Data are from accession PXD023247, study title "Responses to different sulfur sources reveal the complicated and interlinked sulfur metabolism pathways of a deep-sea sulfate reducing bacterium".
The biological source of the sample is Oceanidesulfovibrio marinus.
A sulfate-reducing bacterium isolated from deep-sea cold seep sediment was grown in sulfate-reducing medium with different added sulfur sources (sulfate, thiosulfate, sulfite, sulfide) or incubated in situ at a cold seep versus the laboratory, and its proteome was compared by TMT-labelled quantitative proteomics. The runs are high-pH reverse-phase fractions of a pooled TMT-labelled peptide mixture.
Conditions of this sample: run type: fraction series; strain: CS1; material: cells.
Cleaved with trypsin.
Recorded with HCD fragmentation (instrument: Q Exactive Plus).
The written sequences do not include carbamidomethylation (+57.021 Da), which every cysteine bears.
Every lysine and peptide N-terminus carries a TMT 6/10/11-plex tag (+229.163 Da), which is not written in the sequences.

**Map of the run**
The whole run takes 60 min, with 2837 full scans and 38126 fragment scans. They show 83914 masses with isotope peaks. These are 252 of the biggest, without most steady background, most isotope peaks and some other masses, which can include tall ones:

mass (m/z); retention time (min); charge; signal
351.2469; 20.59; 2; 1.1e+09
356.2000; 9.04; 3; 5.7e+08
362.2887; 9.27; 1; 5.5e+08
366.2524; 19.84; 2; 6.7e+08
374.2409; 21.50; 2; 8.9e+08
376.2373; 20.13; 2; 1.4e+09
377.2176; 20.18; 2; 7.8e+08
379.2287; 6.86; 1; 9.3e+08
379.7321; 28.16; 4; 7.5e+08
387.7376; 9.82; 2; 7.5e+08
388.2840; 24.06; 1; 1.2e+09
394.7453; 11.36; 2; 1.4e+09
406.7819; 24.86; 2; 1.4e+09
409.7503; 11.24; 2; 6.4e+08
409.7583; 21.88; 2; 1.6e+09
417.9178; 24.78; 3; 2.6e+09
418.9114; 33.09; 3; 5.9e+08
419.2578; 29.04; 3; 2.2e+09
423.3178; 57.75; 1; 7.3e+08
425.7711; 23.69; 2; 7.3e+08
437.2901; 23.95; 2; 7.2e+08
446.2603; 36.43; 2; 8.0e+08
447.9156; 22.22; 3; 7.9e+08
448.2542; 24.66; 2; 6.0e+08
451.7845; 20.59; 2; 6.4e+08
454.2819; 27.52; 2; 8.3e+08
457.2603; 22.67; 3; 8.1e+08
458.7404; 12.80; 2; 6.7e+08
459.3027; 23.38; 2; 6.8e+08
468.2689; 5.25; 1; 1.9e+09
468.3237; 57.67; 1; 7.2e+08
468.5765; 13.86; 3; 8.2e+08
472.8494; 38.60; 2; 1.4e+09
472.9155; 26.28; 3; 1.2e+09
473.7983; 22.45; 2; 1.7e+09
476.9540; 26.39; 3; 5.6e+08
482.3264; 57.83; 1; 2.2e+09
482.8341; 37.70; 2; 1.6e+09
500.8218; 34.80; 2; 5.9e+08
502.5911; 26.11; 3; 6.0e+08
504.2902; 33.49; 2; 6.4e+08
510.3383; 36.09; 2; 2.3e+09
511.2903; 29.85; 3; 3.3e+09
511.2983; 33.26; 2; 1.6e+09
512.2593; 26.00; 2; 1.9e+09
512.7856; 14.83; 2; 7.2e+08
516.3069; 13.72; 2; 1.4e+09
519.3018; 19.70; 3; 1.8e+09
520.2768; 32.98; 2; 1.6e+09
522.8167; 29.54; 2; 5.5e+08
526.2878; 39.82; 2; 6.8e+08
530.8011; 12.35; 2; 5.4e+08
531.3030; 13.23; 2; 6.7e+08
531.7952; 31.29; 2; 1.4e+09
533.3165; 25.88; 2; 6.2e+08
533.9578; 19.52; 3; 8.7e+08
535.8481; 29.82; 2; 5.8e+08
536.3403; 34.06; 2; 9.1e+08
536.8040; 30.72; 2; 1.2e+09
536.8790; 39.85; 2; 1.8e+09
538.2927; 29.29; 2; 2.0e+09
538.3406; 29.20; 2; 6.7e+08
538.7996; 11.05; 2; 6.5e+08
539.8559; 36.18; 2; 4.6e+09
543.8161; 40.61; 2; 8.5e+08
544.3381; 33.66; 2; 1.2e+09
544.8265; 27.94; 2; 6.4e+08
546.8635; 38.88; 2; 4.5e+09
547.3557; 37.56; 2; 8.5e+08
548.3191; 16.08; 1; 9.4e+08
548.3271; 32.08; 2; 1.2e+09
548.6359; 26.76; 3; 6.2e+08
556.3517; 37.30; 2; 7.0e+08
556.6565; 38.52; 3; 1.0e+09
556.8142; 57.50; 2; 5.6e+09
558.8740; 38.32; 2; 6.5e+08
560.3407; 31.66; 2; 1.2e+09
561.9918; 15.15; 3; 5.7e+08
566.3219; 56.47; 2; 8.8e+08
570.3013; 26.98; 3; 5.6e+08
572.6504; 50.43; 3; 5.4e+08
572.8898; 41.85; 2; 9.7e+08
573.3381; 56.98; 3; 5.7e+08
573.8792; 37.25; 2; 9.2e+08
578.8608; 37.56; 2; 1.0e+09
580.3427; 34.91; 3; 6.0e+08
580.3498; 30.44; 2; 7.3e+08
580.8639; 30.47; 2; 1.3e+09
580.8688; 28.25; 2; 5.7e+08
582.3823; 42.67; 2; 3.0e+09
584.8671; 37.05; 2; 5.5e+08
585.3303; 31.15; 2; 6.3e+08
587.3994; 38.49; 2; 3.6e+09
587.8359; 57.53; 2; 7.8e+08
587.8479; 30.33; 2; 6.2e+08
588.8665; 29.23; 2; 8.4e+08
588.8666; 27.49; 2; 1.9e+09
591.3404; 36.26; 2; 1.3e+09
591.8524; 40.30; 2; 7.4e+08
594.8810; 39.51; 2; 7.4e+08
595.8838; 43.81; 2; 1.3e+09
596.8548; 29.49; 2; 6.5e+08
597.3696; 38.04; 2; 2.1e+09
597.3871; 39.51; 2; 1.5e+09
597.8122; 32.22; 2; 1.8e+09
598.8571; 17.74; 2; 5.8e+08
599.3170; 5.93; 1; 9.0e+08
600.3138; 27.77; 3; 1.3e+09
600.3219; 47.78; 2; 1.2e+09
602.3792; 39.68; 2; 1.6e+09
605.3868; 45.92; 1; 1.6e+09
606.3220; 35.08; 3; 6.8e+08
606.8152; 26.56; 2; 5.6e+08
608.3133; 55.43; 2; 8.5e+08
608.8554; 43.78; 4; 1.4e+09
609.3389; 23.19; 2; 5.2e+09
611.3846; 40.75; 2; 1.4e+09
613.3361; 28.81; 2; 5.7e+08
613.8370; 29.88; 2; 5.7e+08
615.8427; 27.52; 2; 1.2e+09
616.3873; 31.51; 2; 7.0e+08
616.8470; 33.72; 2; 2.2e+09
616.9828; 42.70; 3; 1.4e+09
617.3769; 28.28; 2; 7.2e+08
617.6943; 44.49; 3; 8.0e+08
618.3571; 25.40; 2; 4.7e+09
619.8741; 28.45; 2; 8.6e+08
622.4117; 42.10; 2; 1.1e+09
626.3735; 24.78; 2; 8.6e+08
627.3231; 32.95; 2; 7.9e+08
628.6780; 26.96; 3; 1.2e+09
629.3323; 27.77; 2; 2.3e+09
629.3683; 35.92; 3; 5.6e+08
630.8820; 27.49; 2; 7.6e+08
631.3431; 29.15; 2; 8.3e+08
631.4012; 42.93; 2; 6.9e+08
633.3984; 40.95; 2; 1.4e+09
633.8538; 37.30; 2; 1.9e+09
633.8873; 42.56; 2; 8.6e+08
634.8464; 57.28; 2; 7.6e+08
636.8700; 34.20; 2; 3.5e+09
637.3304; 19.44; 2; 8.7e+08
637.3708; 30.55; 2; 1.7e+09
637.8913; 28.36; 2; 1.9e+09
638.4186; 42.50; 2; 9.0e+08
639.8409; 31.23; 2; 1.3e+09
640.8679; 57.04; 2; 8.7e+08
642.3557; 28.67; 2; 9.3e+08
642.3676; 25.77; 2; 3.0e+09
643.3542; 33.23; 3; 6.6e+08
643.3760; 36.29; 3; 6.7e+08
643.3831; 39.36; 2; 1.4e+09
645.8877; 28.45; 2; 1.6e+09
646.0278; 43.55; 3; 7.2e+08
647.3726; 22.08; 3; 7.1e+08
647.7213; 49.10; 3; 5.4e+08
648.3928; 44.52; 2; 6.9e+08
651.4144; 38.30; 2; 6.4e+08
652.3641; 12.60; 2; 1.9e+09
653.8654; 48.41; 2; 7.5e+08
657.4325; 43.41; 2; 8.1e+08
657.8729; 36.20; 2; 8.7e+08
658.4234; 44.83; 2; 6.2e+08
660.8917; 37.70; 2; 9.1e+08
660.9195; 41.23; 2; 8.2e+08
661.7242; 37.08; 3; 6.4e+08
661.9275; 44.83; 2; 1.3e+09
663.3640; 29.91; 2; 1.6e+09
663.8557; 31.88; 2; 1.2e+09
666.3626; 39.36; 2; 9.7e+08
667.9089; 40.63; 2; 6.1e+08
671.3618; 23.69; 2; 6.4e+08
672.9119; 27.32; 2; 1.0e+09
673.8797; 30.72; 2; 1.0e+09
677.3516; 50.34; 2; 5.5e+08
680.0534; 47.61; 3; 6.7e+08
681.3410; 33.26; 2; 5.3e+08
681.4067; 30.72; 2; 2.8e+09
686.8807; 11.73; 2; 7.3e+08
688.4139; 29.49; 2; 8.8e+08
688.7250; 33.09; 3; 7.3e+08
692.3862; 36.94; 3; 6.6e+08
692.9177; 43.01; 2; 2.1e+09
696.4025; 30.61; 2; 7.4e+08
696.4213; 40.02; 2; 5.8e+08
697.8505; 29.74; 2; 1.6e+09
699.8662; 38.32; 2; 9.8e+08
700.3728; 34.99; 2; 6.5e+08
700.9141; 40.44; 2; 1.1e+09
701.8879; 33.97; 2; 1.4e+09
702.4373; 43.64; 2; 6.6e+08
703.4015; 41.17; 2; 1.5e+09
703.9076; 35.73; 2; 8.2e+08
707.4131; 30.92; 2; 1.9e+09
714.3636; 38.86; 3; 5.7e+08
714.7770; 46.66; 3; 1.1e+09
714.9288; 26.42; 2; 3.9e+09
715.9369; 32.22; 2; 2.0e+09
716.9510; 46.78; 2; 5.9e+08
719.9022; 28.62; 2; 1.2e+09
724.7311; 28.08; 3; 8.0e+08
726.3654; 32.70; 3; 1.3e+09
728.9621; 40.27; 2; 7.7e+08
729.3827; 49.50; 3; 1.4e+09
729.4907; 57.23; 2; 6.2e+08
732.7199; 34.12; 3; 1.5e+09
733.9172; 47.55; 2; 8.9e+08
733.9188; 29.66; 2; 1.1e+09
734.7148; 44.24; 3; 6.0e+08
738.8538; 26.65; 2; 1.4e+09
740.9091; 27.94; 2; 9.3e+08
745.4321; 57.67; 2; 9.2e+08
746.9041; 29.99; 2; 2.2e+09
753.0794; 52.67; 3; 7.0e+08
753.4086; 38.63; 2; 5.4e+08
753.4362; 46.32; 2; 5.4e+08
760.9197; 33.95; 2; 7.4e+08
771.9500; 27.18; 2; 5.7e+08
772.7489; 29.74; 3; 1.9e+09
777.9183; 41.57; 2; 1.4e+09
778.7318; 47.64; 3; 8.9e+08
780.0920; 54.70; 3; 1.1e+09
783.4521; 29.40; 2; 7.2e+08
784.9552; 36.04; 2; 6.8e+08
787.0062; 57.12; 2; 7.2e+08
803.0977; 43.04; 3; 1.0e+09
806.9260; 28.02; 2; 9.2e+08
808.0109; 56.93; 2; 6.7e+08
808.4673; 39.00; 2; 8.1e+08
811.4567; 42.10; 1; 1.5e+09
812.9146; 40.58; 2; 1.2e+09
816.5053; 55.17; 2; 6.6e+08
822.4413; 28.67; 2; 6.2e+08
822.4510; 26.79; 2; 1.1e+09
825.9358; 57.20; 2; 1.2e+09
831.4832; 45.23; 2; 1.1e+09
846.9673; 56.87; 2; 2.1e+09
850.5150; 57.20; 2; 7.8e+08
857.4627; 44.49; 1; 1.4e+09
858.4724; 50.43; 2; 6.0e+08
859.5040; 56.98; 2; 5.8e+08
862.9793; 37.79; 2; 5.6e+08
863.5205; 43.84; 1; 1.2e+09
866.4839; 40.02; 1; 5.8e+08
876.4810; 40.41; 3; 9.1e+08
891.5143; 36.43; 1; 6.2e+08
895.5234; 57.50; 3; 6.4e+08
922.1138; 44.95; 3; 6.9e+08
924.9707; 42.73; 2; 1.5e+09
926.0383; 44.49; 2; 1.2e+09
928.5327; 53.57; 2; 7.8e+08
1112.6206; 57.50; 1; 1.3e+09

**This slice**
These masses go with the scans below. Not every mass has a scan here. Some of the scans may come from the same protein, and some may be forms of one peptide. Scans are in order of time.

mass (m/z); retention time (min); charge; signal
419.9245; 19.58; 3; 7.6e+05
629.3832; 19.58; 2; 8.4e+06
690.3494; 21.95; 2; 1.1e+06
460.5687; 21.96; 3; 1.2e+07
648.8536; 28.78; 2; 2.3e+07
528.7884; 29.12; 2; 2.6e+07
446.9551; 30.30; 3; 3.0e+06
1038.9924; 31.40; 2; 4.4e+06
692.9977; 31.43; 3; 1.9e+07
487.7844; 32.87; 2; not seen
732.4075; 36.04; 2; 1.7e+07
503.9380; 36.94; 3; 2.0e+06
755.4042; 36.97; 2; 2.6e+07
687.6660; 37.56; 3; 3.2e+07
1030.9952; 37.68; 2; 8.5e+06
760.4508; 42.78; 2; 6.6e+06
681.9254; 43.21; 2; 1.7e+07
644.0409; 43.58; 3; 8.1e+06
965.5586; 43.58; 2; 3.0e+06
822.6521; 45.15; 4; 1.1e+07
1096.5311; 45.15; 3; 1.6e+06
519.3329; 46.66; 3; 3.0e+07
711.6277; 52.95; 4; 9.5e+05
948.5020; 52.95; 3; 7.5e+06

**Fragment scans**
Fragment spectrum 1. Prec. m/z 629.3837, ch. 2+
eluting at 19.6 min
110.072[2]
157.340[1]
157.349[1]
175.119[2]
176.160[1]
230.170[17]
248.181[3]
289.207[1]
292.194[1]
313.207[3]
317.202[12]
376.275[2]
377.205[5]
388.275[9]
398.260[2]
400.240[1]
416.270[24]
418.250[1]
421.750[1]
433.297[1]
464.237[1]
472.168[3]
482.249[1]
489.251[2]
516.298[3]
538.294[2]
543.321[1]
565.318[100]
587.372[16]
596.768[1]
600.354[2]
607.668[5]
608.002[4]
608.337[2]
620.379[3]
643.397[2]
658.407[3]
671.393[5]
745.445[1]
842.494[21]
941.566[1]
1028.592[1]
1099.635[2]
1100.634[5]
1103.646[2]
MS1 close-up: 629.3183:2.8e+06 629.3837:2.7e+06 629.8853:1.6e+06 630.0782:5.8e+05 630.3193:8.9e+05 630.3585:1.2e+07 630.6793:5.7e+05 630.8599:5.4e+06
Fragment assignments:
- 416.270: b(2)
- 842.494: y(7)
- 230.170: intact tag
- 587.372: y(4)
- 317.202: b(1)
- 388.275: a(2)
- 671.393: b(5)
- 620.379: precursor-H2O 2+
- 658.407: y(5)
- 376.275: y(1)
- 398.260: b(2)-H2O
- 600.354: b(4)
- 643.397: a(5)
- 941.566: y(8)
- 289.207: a(1)
- 433.297: y(2)
- 421.750: y(7) 2+
- 745.445: y(6)
Leading candidate: SVPSAPGGK - 99%
Protein: Right handed beta helix domain-containing protein (E8L03_01630, A0ABX6NC08)

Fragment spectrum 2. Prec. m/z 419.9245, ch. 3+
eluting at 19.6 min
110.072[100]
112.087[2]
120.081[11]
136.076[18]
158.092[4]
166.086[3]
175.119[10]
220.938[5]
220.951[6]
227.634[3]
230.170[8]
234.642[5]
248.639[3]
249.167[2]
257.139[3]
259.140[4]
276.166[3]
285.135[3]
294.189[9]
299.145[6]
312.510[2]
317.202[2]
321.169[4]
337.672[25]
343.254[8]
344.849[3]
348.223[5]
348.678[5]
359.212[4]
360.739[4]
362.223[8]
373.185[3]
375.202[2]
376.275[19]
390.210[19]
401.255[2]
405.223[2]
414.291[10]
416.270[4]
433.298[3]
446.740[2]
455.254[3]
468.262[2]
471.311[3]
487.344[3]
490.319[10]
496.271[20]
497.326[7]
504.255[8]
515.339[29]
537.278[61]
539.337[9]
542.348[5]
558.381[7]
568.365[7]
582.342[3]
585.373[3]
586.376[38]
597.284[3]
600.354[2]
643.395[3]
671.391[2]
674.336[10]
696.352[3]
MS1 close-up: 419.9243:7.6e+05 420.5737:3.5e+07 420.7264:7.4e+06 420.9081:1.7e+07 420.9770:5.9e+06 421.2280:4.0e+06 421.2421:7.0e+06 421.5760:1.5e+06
The same neutral mass as scan 1, at another charge and at about the same time. Shared peaks include scan 1's b(1), b(2), b(4), b(5), y(1) and y(2).
Fragment assignments:
- 376.275: y(1)
- 490.319: y(3)
- 294.189: y(4) 2+
- 230.170: intact tag
- 416.270: b(2)
- 643.395: a(5)
- 582.342: b(4)-H2O
- 433.298: y(2)
- 600.354: b(4)
- 317.202: b(1)
- 671.391: b(5)
Leading candidate: SVPSAPGGK - 90%
Protein: Right handed beta helix domain-containing protein (E8L03_01630, A0ABX6NC08)
Likely interfering peptide: LATAHFNTR, charge 3, m/z 420.57; its peaks: y(1) 175.119, y(2) 276.166, y(3) 390.210, b(2) 414.291, b(3) 515.339, y(4) 537.278, b(4) 586.376, y(5) 674.336

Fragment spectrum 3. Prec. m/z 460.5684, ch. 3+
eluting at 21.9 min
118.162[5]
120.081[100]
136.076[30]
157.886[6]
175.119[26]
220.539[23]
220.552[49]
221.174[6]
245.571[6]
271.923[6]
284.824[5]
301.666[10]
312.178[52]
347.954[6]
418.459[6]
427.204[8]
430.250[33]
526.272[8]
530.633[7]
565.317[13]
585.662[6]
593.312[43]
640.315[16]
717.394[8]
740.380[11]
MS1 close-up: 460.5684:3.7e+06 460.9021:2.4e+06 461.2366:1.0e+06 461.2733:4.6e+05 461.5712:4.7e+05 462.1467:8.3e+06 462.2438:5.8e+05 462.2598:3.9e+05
Fragment assignments:
- 120.081: immonium F
- 312.178: y(2)
- 593.312: b(3)
- 430.250: b(2)
- 136.076: immonium Y
- 175.119: y(1)
- 640.315: y(5)
- 565.317: a(3)
- 740.380: b(4)
- 427.204: y(3)
- 526.272: y(4)
Leading candidate: AEYFNVDHR - 99%
Protein: Uncharacterized protein (E8L03_18035, A0ABX6NJF0)

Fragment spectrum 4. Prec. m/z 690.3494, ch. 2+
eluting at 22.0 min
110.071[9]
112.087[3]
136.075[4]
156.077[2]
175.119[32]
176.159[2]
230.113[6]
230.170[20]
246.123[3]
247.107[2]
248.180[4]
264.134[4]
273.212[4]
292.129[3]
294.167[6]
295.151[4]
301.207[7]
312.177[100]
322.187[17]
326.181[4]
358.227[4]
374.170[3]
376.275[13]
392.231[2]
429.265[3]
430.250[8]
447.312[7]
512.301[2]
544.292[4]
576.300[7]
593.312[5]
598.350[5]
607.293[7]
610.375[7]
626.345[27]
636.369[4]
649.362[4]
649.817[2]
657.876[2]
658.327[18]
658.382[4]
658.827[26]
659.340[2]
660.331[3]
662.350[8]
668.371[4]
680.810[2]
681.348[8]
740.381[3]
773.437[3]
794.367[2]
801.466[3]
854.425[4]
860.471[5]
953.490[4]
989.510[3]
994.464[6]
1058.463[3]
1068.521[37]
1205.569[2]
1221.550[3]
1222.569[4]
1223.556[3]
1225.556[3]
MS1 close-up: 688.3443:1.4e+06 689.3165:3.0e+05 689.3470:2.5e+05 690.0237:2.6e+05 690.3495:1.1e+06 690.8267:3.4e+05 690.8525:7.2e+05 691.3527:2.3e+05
Same neutral mass as scan 3, at another charge and at about the same time. The peaks in common include scan 3's b(2), b(3), b(4), y(1) and y(2).
Fragment assignments:
- 312.177: y(2)
- 1068.521: b(7)
- 175.119: y(1)
- 230.170: intact tag
- 110.071: immonium H
- 430.250: b(2)
- 681.348: precursor-H2O 2+
- 301.207: b(1)
- 294.167: y(2)-H2O
- 593.312: b(3)
- 136.075: immonium Y
- 273.212: a(1)
- 295.151: y(2)-NH3
- 854.425: b(5)
- 953.490: b(6)
- 740.381: b(4)
- 112.087: immonium R-NH3
- 1205.569: b(8)
Leading candidate: AEYFNVDHR - 99%
Protein: Uncharacterized protein (E8L03_18035, A0ABX6NJF0)

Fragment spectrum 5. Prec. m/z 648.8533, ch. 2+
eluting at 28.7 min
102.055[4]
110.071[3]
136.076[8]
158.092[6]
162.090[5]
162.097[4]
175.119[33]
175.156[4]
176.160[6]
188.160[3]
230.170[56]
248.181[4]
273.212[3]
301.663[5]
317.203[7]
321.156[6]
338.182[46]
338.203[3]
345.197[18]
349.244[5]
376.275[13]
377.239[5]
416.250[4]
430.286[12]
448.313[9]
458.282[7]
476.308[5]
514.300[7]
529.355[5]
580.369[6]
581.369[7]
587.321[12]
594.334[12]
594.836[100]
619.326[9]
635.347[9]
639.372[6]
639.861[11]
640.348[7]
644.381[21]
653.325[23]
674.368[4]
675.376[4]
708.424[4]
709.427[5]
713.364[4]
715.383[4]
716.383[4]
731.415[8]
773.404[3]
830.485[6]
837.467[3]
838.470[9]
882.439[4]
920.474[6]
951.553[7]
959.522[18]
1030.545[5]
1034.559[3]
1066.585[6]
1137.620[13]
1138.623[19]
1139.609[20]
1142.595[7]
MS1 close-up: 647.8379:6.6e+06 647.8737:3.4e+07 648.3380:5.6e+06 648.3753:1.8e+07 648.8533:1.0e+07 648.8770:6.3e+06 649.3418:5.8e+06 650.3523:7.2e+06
Fragment assignments:
- 230.170: intact tag
- 338.182: y(2)
- 175.119: y(1)
- 653.325: y(5)
- 644.381: b(4)
- 959.522: b(7)
- 430.286: b(2)
- 731.415: b(5)
- 136.076: immonium Y
- 317.203: b(1)
- 830.485: b(6)
- 321.156: y(2)-NH3
- 158.092: y(1)-NH3
- 529.355: b(3)
- 102.055: immonium E
Leading candidate: SLVDSVEYR - 99%
Protein: ATP-binding protein (DQK91_08425, A0A6P1ZIU0)
Likely interfering peptide: DIEQGFK, charge 2, m/z 647.87; its peaks: y(1) 376.275, b(2) 458.282, y(3) 580.369, b(3) 587.321, y(4) 708.424, b(4) 715.383, y(5) 837.467

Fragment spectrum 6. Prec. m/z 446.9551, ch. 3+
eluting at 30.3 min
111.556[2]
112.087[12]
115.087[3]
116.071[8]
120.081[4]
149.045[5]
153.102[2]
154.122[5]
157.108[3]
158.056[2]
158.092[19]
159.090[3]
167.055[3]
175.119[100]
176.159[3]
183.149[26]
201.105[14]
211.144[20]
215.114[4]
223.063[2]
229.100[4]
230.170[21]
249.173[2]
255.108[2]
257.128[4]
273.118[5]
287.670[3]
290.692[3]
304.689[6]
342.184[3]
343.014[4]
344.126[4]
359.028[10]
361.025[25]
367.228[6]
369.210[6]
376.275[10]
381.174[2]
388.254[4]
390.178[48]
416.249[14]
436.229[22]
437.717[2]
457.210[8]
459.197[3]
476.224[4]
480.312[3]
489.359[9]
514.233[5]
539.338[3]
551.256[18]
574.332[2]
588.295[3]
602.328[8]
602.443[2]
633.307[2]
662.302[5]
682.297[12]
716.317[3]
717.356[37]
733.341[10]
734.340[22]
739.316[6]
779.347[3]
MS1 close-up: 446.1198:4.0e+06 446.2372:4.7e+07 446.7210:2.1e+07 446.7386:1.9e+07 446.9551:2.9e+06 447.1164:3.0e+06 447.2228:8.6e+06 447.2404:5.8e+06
Fragment assignments:
- 230.170: intact tag
- 376.275: y(1)
- 489.359: y(2)
- 367.228: b(1)
- 369.210: b(4) 2+
- 304.689: b(3) 2+
- 480.312: b(2)
- 602.443: y(3)
Leading candidate: HLQELLK - 90%
Protein: 3'-phosphate/5'-hydroxy nucleic acid ligase (E8L03_14900, A0ABX6NHN1)

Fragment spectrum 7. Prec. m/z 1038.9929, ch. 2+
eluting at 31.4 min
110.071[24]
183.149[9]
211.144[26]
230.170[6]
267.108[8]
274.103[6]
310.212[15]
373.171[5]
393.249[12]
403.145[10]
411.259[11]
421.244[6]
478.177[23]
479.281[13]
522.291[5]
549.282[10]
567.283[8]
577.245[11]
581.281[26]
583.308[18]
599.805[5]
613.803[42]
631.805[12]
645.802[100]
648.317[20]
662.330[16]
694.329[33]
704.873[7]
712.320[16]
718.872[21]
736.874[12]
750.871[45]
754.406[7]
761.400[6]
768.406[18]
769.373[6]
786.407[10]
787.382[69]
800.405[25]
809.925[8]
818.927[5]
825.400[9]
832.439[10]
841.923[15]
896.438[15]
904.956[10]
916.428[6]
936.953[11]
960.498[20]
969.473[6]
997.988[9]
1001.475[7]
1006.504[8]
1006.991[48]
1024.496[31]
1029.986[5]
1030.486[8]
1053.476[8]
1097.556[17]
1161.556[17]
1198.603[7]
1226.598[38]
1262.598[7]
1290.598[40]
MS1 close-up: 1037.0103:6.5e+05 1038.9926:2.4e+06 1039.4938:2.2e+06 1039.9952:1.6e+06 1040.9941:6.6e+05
Fragment assignments:
- 645.802: b(9) 2+
- 787.382: y(8)
- 1006.991: precursor-CH4SO 2+
- 750.871: b(11) 2+
- 1290.598: b(9)
- 1226.598: b(9)-CH4SO
- 694.329: b(10) 2+
- 1024.496: b(7)
- 581.281: b(8) 2+
- 211.144: internal-PL
- 800.405: b(12) 2+
- 110.071: immonium H
- 478.177: y(5)
- 648.317: b(4)-CH4SO
- 960.498: b(7)-CH4SO
- 583.308: internal-PLVTGD
- 1097.556: b(8)-CH4SO
- 1161.556: b(8)
- 712.320: b(4)
- 310.212: internal-PLV
- 896.438: b(6)
- 841.923: b(13)-H2O 2+
- 936.953: b(15) 2+
- 411.259: internal-PLVT
- 577.245: y(6)
- 403.145: internal-TGDE
- 832.439: b(6)-CH4SO
- 825.400: b(5)
- 183.149: internal-PL-CO
- 1030.486: precursor-NH3 2+
- 267.108: internal-HE
- 1053.476: y(10)
- 1001.475: b(16) 2+
- 1262.598: a(9)
- 761.400: b(5)-CH4SO
- 230.170: intact tag
- 274.103: internal-TGD
- 916.428: y(9)
- 769.373: y(8)-H2O
- 1029.986: precursor-H2O 2+
- 373.171: internal-VTGD
Leading candidate: GM[Oxidation]YDLAQHEPLVTGDEG - 99%
Protein: Uncharacterized protein (DQK91_07170, A0A6P1ZM83)

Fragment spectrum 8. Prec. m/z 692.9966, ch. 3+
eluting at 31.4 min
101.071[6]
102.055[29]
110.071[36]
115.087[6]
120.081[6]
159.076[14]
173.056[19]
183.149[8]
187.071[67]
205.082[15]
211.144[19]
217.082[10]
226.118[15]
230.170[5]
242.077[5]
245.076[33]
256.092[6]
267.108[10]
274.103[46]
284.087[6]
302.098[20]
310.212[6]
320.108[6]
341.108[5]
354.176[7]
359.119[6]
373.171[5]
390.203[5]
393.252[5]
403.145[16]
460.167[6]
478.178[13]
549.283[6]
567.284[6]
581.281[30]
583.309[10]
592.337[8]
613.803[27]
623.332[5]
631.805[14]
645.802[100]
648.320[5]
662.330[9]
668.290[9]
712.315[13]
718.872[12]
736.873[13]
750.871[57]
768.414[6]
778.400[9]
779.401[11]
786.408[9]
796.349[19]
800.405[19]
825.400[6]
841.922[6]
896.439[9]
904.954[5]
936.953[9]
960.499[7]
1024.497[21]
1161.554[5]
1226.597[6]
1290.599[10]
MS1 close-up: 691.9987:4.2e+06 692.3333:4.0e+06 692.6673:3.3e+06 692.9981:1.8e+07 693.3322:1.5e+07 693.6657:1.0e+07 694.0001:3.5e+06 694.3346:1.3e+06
Same neutral mass as scan 7, at another charge and at about the same time. Recurring here: that scan's b(8), b(8) 2+, b(9), b(9) 2+, b(11) 2+, b(12) 2+, b(15) 2+ and y(5).
Fragment assignments:
- 645.802: b(9) 2+
- 187.071: y(2)-H2O
- 750.871: b(11) 2+
- 274.103: internal-TGD
- 110.071: immonium H
- 245.076: internal-DE
- 581.281: b(8) 2+
- 102.055: immonium E
- 1024.497: b(7)
- 302.098: y(3)-H2O
- 800.405: b(12) 2+
- 211.144: internal-PL
- 173.056: internal-GD
- 403.145: internal-TGDE
- 205.082: y(2)
- 159.076: internal-TG
- 712.315: b(4)
- 478.178: y(5)
- 1290.599: b(9)
- 583.309: internal-PLVTGD
- 267.108: internal-HE
- 217.082: internal-DE-CO
- 896.439: b(6)
- 936.953: b(15) 2+
- 183.149: internal-PL-CO
- 960.499: b(7)-CH4SO
- 841.922: b(13)-H2O 2+
- 101.071: immonium Q
- 256.092: internal-TGD-H2O
- 320.108: y(3)
- 310.212: internal-PLV
- 359.119: y(4)-H2O
- 1226.597: b(9)-CH4SO
- 460.167: y(5)-H2O
- 825.400: b(5)
- 373.171: internal-VTGD
- 648.320: b(4)-CH4SO
- 230.170: intact tag
- 1161.554: b(8)
Leading candidate: GM[Oxidation]YDLAQHEPLVTGDEG - 99%
Protein: Uncharacterized protein (DQK91_07170, A0A6P1ZM83)

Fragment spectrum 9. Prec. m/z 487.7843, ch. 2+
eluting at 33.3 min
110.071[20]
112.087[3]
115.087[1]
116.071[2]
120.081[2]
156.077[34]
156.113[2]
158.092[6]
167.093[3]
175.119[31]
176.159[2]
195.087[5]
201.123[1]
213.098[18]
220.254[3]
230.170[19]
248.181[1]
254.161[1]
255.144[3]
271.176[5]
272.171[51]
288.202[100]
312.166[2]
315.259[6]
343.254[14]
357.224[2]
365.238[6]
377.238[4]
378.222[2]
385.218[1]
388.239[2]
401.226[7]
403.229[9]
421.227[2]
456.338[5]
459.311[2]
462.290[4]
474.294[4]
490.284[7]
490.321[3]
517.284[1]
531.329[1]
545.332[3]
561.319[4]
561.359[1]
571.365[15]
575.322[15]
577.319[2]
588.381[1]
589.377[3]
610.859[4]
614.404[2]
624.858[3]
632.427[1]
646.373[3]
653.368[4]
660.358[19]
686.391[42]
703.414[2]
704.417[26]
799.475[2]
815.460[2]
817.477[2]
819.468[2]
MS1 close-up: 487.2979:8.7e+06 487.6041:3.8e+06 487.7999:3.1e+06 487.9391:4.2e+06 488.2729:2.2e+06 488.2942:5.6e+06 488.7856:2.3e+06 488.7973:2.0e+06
Fragment assignments: nothing assigned
Leading candidate: unassigned

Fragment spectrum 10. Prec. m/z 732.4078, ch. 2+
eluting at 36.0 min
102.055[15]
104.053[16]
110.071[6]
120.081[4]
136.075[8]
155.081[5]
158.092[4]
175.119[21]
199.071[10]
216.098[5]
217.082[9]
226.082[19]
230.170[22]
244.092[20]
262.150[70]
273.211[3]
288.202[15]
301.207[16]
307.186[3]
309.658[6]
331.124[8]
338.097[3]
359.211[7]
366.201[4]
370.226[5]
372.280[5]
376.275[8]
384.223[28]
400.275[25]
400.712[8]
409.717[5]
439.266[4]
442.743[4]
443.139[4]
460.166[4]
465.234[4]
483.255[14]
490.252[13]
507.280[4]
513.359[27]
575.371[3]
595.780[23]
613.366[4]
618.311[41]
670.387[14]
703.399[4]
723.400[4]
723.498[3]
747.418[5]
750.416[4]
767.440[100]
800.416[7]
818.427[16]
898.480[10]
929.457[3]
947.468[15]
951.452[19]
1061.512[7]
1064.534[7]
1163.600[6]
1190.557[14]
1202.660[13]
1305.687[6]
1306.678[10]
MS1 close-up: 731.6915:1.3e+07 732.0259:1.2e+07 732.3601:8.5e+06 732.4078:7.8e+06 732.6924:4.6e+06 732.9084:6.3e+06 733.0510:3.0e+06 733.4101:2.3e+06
Fragment assignments:
- 262.150: y(2)
- 513.359: b(3)
- 400.275: b(2)
- 230.170: intact tag
- 175.119: y(1)
- 951.452: y(9)
- 301.207: b(1)
- 1202.660: b(10)
- 136.075: immonium Y
- 1064.534: y(10)
- 1163.600: y(11)
- 372.280: a(2)
- 723.400: precursor-H2O 2+
- 158.092: y(1)-NH3
- 723.498: b(5)
- 273.211: a(1)
Leading candidate: AVLPLSGGYDSR - 99%
Protein: Asparagine synthase (DQK91_10325, A0A6P1ZFN4)

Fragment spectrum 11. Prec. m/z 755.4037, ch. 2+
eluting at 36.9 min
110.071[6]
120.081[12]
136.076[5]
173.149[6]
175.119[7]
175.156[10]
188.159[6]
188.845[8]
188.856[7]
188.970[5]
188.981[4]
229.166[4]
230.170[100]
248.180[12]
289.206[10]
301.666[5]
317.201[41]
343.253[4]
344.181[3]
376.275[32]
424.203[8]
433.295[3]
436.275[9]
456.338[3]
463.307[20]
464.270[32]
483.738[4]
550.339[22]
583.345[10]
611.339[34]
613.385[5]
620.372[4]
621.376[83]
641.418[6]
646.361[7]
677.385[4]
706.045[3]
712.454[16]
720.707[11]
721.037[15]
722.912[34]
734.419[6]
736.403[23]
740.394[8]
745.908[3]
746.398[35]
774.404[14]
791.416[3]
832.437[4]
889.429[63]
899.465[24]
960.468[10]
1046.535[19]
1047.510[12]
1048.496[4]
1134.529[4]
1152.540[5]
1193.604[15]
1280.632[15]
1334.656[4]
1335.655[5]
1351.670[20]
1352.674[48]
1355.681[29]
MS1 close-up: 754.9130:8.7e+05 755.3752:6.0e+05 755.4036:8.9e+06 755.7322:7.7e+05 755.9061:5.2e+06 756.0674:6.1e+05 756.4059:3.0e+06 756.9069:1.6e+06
Fragment assignments:
- 230.170: intact tag
- 621.376: y(4)
- 889.429: b(5)
- 317.201: b(1)
- 746.398: precursor-H2O 2+
- 611.339: b(3)
- 464.270: b(2)
- 376.275: y(1)
- 899.465: y(6)
- 736.403: y(5)
- 550.339: y(3)
- 463.307: y(2)
- 1046.535: y(7)
- 1193.604: y(8)
- 774.404: b(4)
- 120.081: immonium F
- 960.468: b(6)
- 289.206: a(1)
- 583.345: a(3)
- 436.275: a(2)
- 136.076: immonium Y
- 1134.529: b(8)
Leading candidate: SFFYDASSK - 99%
Protein: Right handed beta helix domain-containing protein (E8L03_01630, A0ABX6NC08)

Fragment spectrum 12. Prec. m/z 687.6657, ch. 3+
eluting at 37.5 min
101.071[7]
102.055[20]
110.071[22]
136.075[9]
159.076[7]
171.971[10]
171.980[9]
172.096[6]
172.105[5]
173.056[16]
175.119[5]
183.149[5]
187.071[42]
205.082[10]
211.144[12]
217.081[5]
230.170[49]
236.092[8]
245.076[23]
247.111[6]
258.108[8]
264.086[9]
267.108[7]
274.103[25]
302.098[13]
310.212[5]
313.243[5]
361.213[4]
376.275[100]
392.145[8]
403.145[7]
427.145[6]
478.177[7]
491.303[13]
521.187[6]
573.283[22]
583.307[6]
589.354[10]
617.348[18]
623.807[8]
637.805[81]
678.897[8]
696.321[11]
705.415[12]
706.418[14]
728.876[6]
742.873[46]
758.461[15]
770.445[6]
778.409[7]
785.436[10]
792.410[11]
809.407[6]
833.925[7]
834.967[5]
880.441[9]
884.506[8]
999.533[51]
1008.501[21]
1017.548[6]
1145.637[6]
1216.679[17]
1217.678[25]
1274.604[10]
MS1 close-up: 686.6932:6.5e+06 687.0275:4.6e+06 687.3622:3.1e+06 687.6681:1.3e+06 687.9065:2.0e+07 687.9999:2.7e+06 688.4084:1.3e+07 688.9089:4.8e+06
Against scan 8, the neutral mass is about 15.99 Da lighter. Recurring here: scan 8's y(2) and y(5). Moved by the same mass, divided by the ion's charge: scan 8's b(4) to 696.321, b(5) to 809.407, b(6) to 880.441, b(7) to 1008.501, b(8) 2+ to 573.283.
Fragment assignments:
- 637.805: b(9) 2+
- 230.170: intact tag
- 742.873: b(11) 2+
- 187.071: y(2)-H2O
- 274.103: internal-TGD
- 573.283: b(8) 2+
- 110.071: immonium H
- 1008.501: b(7)
- 102.055: immonium E
- 302.098: y(3)-H2O
- 792.410: b(12) 2+
- 696.321: b(4)
- 1274.604: b(9)
- 205.082: y(2)
- 136.075: immonium Y
- 880.441: b(6)
- 478.177: y(5)
- 403.145: internal-TGDE
- 833.925: b(13)-H2O 2+
- 101.071: immonium Q
- 583.307: internal-PLVTGD
- 809.407: b(5)
- 310.212: internal-PLV
Leading candidate: GMYDLAQHEPLVTGDEG - 99%
Protein: Uncharacterized protein (DQK91_07170, A0A6P1ZM83)

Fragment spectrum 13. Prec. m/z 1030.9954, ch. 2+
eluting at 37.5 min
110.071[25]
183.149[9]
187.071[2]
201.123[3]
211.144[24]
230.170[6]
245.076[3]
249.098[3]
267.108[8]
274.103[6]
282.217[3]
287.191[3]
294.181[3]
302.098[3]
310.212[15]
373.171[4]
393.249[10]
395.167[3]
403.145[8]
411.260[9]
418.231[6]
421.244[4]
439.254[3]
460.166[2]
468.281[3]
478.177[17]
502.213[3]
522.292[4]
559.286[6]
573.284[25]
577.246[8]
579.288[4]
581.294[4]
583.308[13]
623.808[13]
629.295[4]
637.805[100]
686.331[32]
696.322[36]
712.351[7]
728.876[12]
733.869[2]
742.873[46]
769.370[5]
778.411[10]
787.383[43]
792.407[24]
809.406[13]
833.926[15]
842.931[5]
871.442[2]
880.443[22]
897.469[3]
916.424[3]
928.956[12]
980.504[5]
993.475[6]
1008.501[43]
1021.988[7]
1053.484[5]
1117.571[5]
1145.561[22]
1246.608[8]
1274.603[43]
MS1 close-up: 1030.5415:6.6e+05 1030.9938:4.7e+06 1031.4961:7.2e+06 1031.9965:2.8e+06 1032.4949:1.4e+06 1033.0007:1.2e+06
Same neutral mass as scan 12, at another charge and at about the same time. Recurring here: scan 12's b(6), b(7), b(8) 2+, b(9), b(9) 2+, b(11) 2+, b(12) 2+ and y(5).
Fragment assignments:
- 637.805: b(9) 2+
- 742.873: b(11) 2+
- 787.383: y(8)
- 1274.603: b(9)
- 1008.501: b(7)
- 696.322: b(4)
- 686.331: b(10) 2+
- 573.284: b(8) 2+
- 110.071: immonium H
- 792.407: b(12) 2+
- 211.144: internal-PL
- 880.443: b(6)
- 1145.561: b(8)
- 478.177: y(5)
- 310.212: internal-PLV
- 833.926: b(13)-H2O 2+
- 583.308: internal-PLVTGD
- 809.406: b(5)
- 928.956: b(15) 2+
- 183.149: internal-PL-CO
- 411.260: internal-PLVT
- 267.108: internal-HE
- 403.145: internal-TGDE
- 577.246: y(6)
- 1246.608: a(9)
- 1021.988: precursor-H2O 2+
- 230.170: intact tag
- 418.231: b(2)
- 274.103: internal-TGD
- 993.475: b(16) 2+
- 1053.484: y(10)
- 1117.571: a(8)
- 769.370: y(8)-H2O
- 980.504: a(7)
- 842.931: b(13) 2+
- 581.294: b(3)
- 629.295: b(9)-NH3 2+
- 373.171: internal-VTGD
- 287.191: b(1)
- 916.424: y(9)
- 468.281: internal-PLVTG
- 245.076: internal-DE
- 201.123: internal-VT
- 302.098: y(3)-H2O
- 439.254: internal-EPLV
- 395.167: internal-QHE
- 249.098: internal-HE-H2O
- 733.869: b(11)-H2O 2+
- 871.442: b(14) 2+
- 460.166: y(5)-H2O
- 187.071: y(2)-H2O
Leading candidate: GMYDLAQHEPLVTGDEG - 99%
Protein: Uncharacterized protein (DQK91_07170, A0A6P1ZM83)

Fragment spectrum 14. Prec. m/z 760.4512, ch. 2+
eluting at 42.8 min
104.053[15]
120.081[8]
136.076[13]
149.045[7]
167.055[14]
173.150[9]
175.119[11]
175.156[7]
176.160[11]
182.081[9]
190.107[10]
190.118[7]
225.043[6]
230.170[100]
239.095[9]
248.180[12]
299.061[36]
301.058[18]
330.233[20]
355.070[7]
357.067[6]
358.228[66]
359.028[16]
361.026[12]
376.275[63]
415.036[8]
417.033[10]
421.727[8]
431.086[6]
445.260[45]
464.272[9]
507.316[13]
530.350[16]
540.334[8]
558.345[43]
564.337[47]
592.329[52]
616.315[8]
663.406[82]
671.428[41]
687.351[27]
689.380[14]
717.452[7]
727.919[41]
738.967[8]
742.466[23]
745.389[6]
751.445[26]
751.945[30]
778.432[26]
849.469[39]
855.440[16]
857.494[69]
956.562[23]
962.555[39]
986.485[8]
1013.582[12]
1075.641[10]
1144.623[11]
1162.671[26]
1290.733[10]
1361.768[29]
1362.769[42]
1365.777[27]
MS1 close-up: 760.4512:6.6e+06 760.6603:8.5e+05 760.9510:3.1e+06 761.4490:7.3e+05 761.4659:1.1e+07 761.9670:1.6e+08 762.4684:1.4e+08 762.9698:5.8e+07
Fragment assignments:
- 230.170: intact tag
- 663.406: y(4)
- 857.494: b(6)
- 358.228: b(1)
- 376.275: y(1)
- 564.337: y(3)
- 445.260: b(2)
- 558.345: b(3)
- 671.428: b(4)
- 849.469: y(6)
- 962.555: y(7)
- 751.945: precursor-H2O 2+ isotope
- 778.432: y(5)
- 1162.671: y(9)
- 751.445: precursor-H2O 2+
- 742.466: b(5)
- 956.562: b(7)
- 330.233: a(1)
- 530.350: a(3)
- 104.053: immonium M
- 507.316: y(2)
- 1013.582: b(8)
- 1144.623: b(9)
- 1075.641: y(8)
- 540.334: b(3)-H2O
Leading candidate: QSILADVGMK - 99%
Protein: Uncharacterized protein (E8L03_18035, A0ABX6NJF0)

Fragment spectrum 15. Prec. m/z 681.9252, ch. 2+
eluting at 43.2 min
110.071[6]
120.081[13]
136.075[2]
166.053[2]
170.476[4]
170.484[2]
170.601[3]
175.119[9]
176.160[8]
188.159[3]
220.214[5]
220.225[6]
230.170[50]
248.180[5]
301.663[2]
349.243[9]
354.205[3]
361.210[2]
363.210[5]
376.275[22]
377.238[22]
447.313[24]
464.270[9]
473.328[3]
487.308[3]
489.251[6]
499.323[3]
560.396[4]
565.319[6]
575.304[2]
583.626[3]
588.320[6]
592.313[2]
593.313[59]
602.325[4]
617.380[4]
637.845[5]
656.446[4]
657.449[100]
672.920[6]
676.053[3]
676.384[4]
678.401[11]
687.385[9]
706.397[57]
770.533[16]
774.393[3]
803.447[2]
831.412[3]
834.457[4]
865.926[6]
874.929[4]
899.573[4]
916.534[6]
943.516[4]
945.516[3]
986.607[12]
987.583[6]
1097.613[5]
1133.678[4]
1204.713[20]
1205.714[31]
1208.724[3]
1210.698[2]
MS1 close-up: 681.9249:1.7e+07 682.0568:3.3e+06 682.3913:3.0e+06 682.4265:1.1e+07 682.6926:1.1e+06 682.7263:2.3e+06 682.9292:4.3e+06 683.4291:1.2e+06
Fragment assignments:
- 657.449: y(4)
- 593.313: b(3)
- 706.397: b(4)
- 230.170: intact tag
- 447.313: y(2)
- 376.275: y(1)
- 377.238: b(1)
- 770.533: y(5)
- 120.081: immonium F
- 986.607: y(7)
- 678.401: a(4)
- 464.270: b(2)
- 349.243: a(1)
- 916.534: b(6)
- 672.920: precursor-H2O 2+
- 565.319: a(3)
- 560.396: y(3)
- 899.573: y(6)
- 575.304: b(3)-H2O
- 803.447: b(5)
Leading candidate: FSEIPIAK - 99%
Protein: Asparagine synthase (DQK91_10325, A0A6P1ZFN4)

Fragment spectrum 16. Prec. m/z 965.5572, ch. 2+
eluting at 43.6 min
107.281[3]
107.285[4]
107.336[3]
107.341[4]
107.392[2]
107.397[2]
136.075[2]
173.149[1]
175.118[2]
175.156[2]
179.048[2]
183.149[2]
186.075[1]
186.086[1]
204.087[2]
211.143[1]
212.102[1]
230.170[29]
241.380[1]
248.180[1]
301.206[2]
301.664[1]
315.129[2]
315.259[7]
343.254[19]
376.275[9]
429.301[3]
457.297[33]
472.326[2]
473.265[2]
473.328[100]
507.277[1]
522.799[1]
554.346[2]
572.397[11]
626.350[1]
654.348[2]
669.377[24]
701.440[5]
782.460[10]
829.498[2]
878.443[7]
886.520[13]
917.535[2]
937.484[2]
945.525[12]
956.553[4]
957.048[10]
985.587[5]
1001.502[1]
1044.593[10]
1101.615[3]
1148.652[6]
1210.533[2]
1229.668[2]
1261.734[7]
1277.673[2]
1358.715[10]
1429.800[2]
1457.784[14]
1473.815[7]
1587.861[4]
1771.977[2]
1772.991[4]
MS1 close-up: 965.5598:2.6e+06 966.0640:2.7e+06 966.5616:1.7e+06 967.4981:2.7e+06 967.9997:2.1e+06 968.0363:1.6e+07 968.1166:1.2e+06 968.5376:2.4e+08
Fragment assignments:
- 473.328: y(2)
- 457.297: b(2)
- 230.170: intact tag
- 669.377: b(4)
- 343.254: b(1)
- 1457.784: b(11)
- 886.520: y(6)
- 945.525: b(6)
- 572.397: y(3)
- 1358.715: b(10)
- 957.048: precursor-NH3 2+
- 1044.593: b(7)
- 782.460: b(5)
- 376.275: y(1)
- 315.259: a(1)
- 1473.815: y(11)
- 1261.734: y(9)
- 1148.652: y(8)
- 985.587: y(7)
- 701.440: y(4)
- 1587.861: y(12)
- 956.553: precursor-H2O 2+
- 429.301: a(2)
- 1101.615: b(8)
- 1229.668: b(9)
- 829.498: y(5)
- 554.346: b(3)
- 917.535: a(6)
- 315.129: internal-GQE
- 136.075: immonium Y
- 186.086: internal-GQ
- 212.102: internal-NP
Leading candidate: LNPDLYVGQEVPK - 99%
Protein: HlyD family efflux transporter periplasmic adaptor subunit (DQK91_13225, A0A6P1ZES9)

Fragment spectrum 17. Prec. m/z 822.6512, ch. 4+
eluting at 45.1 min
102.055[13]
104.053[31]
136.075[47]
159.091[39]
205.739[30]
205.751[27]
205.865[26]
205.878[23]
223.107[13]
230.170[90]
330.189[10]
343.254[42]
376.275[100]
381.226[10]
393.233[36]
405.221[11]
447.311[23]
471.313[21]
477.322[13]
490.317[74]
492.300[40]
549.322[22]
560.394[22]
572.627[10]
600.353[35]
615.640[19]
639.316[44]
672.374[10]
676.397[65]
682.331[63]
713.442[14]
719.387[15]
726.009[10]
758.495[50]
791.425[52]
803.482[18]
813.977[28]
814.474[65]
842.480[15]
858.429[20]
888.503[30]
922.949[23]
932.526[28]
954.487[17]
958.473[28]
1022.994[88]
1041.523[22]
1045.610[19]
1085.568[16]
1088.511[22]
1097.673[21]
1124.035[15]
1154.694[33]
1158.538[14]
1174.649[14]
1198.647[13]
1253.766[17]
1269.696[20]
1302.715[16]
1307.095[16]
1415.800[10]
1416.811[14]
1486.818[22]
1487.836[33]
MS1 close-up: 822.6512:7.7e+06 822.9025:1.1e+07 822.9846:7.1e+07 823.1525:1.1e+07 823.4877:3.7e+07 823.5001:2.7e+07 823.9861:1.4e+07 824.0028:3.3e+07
Fragment assignments:
- 376.275: y(1)
- 230.170: intact tag
- 1022.994: b(15) 2+
- 490.317: y(2)
- 676.397: y(3)
- 682.331: b(15) 3+
- 791.425: y(4)
- 136.075: immonium Y
- 639.316: b(14) 3+
- 159.091: immonium W
- 104.053: immonium M
- 958.473: b(14) 2+
- 922.949: b(13) 2+
- 1041.523: y(6)
- 1088.511: b(16) 2+
- 858.429: b(12) 2+
- 615.640: b(13) 3+
- 954.487: y(5)
- 719.387: b(10) 2+
- 1124.035: b(17) 2+
- 1158.538: b(18)-H2O 2+
- 102.055: immonium E
- 405.221: b(5) 2+
- 726.009: b(16) 3+
- 330.189: y(3)-NH3 2+
- 572.627: b(12) 3+
- 672.374: b(4)
Leading candidate: DVEVHLFRPDYDEAEMASYDWNK - 99%
Protein: Uncharacterized protein (DQK91_07170, A0A6P1ZM83)
Likely interfering peptide: YVGPLEPLATK, charge 2, m/z 823.50; its peaks: y(2) 477.322, b(2) 492.300, b(3) 549.322, y(5) 758.495, b(6) 888.503, y(8) 1097.673, y(9) 1154.694, y(10) 1253.766

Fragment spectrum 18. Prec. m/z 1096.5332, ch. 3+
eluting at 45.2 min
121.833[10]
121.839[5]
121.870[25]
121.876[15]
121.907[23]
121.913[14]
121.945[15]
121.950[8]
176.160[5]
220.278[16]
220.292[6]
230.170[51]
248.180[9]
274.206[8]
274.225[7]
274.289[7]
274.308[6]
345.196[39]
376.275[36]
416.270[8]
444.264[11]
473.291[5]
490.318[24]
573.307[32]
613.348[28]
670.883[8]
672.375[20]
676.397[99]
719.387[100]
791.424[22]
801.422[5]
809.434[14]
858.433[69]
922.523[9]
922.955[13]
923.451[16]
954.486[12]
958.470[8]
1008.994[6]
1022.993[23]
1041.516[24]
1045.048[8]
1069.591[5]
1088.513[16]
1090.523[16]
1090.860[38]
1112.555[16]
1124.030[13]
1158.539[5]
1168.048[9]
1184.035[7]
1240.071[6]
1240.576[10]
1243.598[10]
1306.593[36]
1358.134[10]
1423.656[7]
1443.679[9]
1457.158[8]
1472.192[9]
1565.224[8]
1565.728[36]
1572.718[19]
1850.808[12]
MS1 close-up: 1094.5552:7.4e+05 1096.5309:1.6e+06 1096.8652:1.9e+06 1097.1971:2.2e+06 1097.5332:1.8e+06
The same neutral mass as scan 17, at another charge and at about the same time. The peaks in common include scan 17's b(16) 2+, b(17) 2+, y(1), y(2), y(3), y(4), y(5) and y(6).
Fragment assignments:
- 719.387: b(10) 2+
- 676.397: y(3)
- 858.433: b(12) 2+
- 230.170: intact tag
- 345.196: b(1)
- 1090.860: precursor-NH3 3+
- 1306.593: b(20) 2+
- 376.275: y(1)
- 573.307: b(3)
- 613.348: b(8) 2+
- 490.318: y(2)
- 1041.516: y(6)
- 1022.993: b(15) 2+
- 791.424: y(4)
- 672.375: b(4)
- 1572.718: y(11)
- 1112.555: y(7)
- 923.451: b(13) 2+ isotope
- 1090.523: precursor-H2O 3+
- 1088.513: b(16) 2+
- 809.434: b(5)
- 1124.030: b(17) 2+
- 922.955: b(13) 2+
- 1850.808: y(13)
- 954.486: y(5)
- 444.264: b(2)
- 1243.598: y(8)
- 1240.576: b(19)-NH3 2+
- 1358.134: y(20) 2+
- 922.523: b(6)
- 1472.192: y(22) 2+
- 1443.679: y(10)
- 958.470: b(14) 2+
- 416.270: a(2)
- 1240.071: y(18) 2+
- 1069.591: b(7)
- 473.291: y(2)-NH3
- 1158.539: b(18)-H2O 2+
Leading candidate: DVEVHLFRPDYDEAEMASYDWNK - 99%
Protein: Uncharacterized protein (DQK91_07170, A0A6P1ZM83)

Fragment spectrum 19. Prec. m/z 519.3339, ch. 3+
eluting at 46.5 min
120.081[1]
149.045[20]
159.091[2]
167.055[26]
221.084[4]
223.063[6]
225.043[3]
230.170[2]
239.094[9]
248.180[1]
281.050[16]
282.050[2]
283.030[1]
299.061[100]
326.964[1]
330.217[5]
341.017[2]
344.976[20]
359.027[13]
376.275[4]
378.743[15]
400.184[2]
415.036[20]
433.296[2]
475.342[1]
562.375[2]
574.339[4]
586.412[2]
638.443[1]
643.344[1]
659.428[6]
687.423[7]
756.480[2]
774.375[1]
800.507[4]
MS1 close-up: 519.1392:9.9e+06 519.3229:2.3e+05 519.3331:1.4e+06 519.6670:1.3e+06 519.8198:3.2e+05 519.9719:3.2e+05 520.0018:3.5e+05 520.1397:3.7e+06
Fragment assignments:
- 378.743: y(5) 2+
- 687.423: b(5)
- 659.428: y(4)
- 330.217: y(4) 2+
- 376.275: y(1)
- 800.507: b(6)
- 574.339: b(4)
- 562.375: y(3)
- 756.480: y(5)
- 230.170: intact tag
- 475.342: y(2)
Leading candidate: SIGSLLPPSVK - 95%
Protein: Asparagine synthase (DQK91_10325, A0A6P1ZFN4)

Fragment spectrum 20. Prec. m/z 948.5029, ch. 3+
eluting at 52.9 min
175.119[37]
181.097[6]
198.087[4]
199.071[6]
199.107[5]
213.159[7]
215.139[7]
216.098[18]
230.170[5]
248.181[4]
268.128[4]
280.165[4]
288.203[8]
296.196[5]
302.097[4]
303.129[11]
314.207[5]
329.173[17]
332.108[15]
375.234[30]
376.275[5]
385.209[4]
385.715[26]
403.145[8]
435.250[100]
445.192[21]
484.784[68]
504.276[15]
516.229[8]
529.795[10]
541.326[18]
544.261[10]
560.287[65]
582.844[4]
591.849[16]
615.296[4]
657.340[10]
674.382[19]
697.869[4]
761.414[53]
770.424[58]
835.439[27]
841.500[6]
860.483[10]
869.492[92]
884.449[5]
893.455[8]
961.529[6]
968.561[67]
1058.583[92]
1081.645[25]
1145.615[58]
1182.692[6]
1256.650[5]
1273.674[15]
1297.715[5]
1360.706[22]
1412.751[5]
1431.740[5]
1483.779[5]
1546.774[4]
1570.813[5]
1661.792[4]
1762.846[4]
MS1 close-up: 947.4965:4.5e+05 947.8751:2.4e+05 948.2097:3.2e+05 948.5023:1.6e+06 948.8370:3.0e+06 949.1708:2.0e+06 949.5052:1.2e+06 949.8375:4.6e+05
Fragment assignments:
- 1058.583: y(10)
- 869.492: b(7)
- 968.561: b(8)
- 560.287: b(4)
- 1145.615: y(11)
- 770.424: b(6)
- 761.414: y(7)
- 175.119: y(1)
- 375.234: y(3)
- 1081.645: b(9)
- 1360.706: y(13)
- 445.192: internal-LTDD
- 674.382: y(6)
- 216.098: internal-SQ
- 504.276: y(4)
- 332.108: internal-TDD
- 1273.674: y(12)
- 303.129: internal-SQS
- 657.340: b(5)
- 529.795: y(10) 2+
- 860.483: y(8)
- 403.145: internal-TDDA
- 288.203: y(2)
- 213.159: internal-LV
- 215.139: internal-LT
- 181.097: internal-PT-H2O
- 961.529: y(9)
- 841.500: a(7)
- 1182.692: b(10)
- 1412.751: b(12)
- 296.196: internal-VLT-H2O
- 314.207: internal-VLT
- 230.170: intact tag
- 1256.650: y(12)-NH3
- 1431.740: y(14)
- 1570.813: b(14)
- 1483.779: b(13)
- 199.107: internal-PT
- 1297.715: b(11)
- 198.087: internal-SQ-H2O
- 1661.792: y(16)
- 302.097: internal-DDA
- 1762.846: y(17)
- 385.209: internal-SPTV
- 1546.774: y(15)
Leading candidate: ASGDPLVVLTDDASQSPTVSGLESIR - 50% or ASGDPIVVLTDDASQSPTVSGLESIR - 50%
The I/L forms fit the peaks equally well.
Protein: Right handed beta helix domain-containing protein (E8L03_01630, A0ABX6NC08)

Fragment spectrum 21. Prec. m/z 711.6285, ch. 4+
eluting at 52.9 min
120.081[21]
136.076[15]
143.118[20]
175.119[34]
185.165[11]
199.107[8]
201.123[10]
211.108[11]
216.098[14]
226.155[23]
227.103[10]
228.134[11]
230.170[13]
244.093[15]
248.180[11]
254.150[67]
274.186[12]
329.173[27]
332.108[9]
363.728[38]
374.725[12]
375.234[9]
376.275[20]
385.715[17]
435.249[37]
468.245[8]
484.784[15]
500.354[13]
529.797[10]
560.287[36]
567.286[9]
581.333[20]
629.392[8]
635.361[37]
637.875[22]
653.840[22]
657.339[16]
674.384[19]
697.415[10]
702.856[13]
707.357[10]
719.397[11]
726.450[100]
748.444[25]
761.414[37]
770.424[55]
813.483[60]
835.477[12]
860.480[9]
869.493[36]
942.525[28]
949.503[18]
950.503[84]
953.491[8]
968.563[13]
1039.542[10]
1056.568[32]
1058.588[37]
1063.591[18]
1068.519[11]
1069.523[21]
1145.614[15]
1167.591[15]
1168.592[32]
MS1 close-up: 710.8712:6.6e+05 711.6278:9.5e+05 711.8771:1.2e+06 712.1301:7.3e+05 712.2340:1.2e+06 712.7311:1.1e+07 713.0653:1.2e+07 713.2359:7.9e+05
Fragment assignments:
- 770.424: b(6)
- 1058.588: y(10)
- 761.414: y(7)
- 560.287: b(4)
- 869.493: b(7)
- 175.119: y(1)
- 674.384: y(6)
- 657.339: b(5)
- 1145.614: y(11)
- 230.170: intact tag
- 968.563: b(8)
- 529.797: y(10) 2+
- 375.234: y(3)
- 332.108: internal-TDD
- 860.480: y(8)
Leading candidate: ASGDPLVVLTDDASQSPTVSGLESIR - 45% or ASGDPIVVLTDDASQSPTVSGLESIR - 45%
The I/L forms fit the peaks equally well.
Protein: Right handed beta helix domain-containing protein (E8L03_01630, A0ABX6NC08)

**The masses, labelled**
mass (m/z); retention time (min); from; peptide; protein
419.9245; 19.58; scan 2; SVPSAPGGK; Right handed beta helix domain-containing protein (A0ABX6NC08)
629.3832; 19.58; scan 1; SVPSAPGGK; Right handed beta helix domain-containing protein (A0ABX6NC08)
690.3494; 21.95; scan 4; AEYFNVDHR; Uncharacterized protein (A0ABX6NJF0)
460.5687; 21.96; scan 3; AEYFNVDHR; Uncharacterized protein (A0ABX6NJF0)
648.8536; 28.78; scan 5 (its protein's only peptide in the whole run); SLVDSVEYR; ATP-binding protein (A0A6P1ZIU0) (rests on one peptide)
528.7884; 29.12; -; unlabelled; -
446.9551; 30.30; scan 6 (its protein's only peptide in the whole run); HLQELLK; 3'-phosphate/5'-hydroxy nucleic acid ligase (A0ABX6NHN1) (rests on one peptide)
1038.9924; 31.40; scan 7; GM[Oxidation]YDLAQHEPLVTGDEG; Uncharacterized protein (A0A6P1ZM83)
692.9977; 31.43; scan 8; GM[Oxidation]YDLAQHEPLVTGDEG; Uncharacterized protein (A0A6P1ZM83)
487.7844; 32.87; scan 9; unlabelled; -
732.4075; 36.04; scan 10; AVLPLSGGYDSR; Asparagine synthase (A0A6P1ZFN4)
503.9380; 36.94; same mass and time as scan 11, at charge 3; SFFYDASSK; Right handed beta helix domain-containing protein (A0ABX6NC08)
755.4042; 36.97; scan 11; SFFYDASSK; Right handed beta helix domain-containing protein (A0ABX6NC08)
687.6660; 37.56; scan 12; GMYDLAQHEPLVTGDEG; Uncharacterized protein (A0A6P1ZM83)
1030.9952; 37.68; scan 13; GMYDLAQHEPLVTGDEG; Uncharacterized protein (A0A6P1ZM83)
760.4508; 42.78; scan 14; QSILADVGMK; Uncharacterized protein (A0ABX6NJF0)
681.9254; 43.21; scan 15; FSEIPIAK; Asparagine synthase (A0A6P1ZFN4)
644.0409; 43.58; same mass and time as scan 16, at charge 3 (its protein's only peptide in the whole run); LNPDLYVGQEVPK; HlyD family efflux transporter periplasmic adaptor subunit (A0A6P1ZES9) (rests on one peptide)
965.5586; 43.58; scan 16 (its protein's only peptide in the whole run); LNPDLYVGQEVPK; HlyD family efflux transporter periplasmic adaptor subunit (A0A6P1ZES9) (rests on one peptide)
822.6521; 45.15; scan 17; DVEVHLFRPDYDEAEMASYDWNK; Uncharacterized protein (A0A6P1ZM83)
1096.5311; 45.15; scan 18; DVEVHLFRPDYDEAEMASYDWNK; Uncharacterized protein (A0A6P1ZM83)
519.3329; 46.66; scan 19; SIGSLLPPSVK; Asparagine synthase (A0A6P1ZFN4)
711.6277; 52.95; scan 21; ASGDPLVVLTDDASQSPTVSGLESIR (I or L uncertain); Right handed beta helix domain-containing protein (A0ABX6NC08)
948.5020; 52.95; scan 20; ASGDPLVVLTDDASQSPTVSGLESIR (I or L uncertain); Right handed beta helix domain-containing protein (A0ABX6NC08)

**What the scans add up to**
- Scans 1, 2, 11, 20 and 21: 3 peptides of Right handed beta helix domain-containing protein (E8L03_01630, A0ABX6NC08). These scans cover residues 188-196, 487-512 and 566-574 of its 587 residues.
- Scans 3, 4 and 14: 2 peptides of Uncharacterized protein (E8L03_18035, A0ABX6NJF0). These scans cover residues 153-161 and 223-232 of its 261 residues.
- Scans 7, 8, 12, 13, 17 and 18: 2 peptides of Uncharacterized protein (DQK91_07170, A0A6P1ZM83). These scans cover residues 32-54 and 146-162 of its 162 residues.
- Scans 10, 15 and 19: 3 peptides of Asparagine synthase (DQK91_10325, A0A6P1ZFN4). These scans cover residues 210-221, 440-447 and 508-518 of its 562 residues.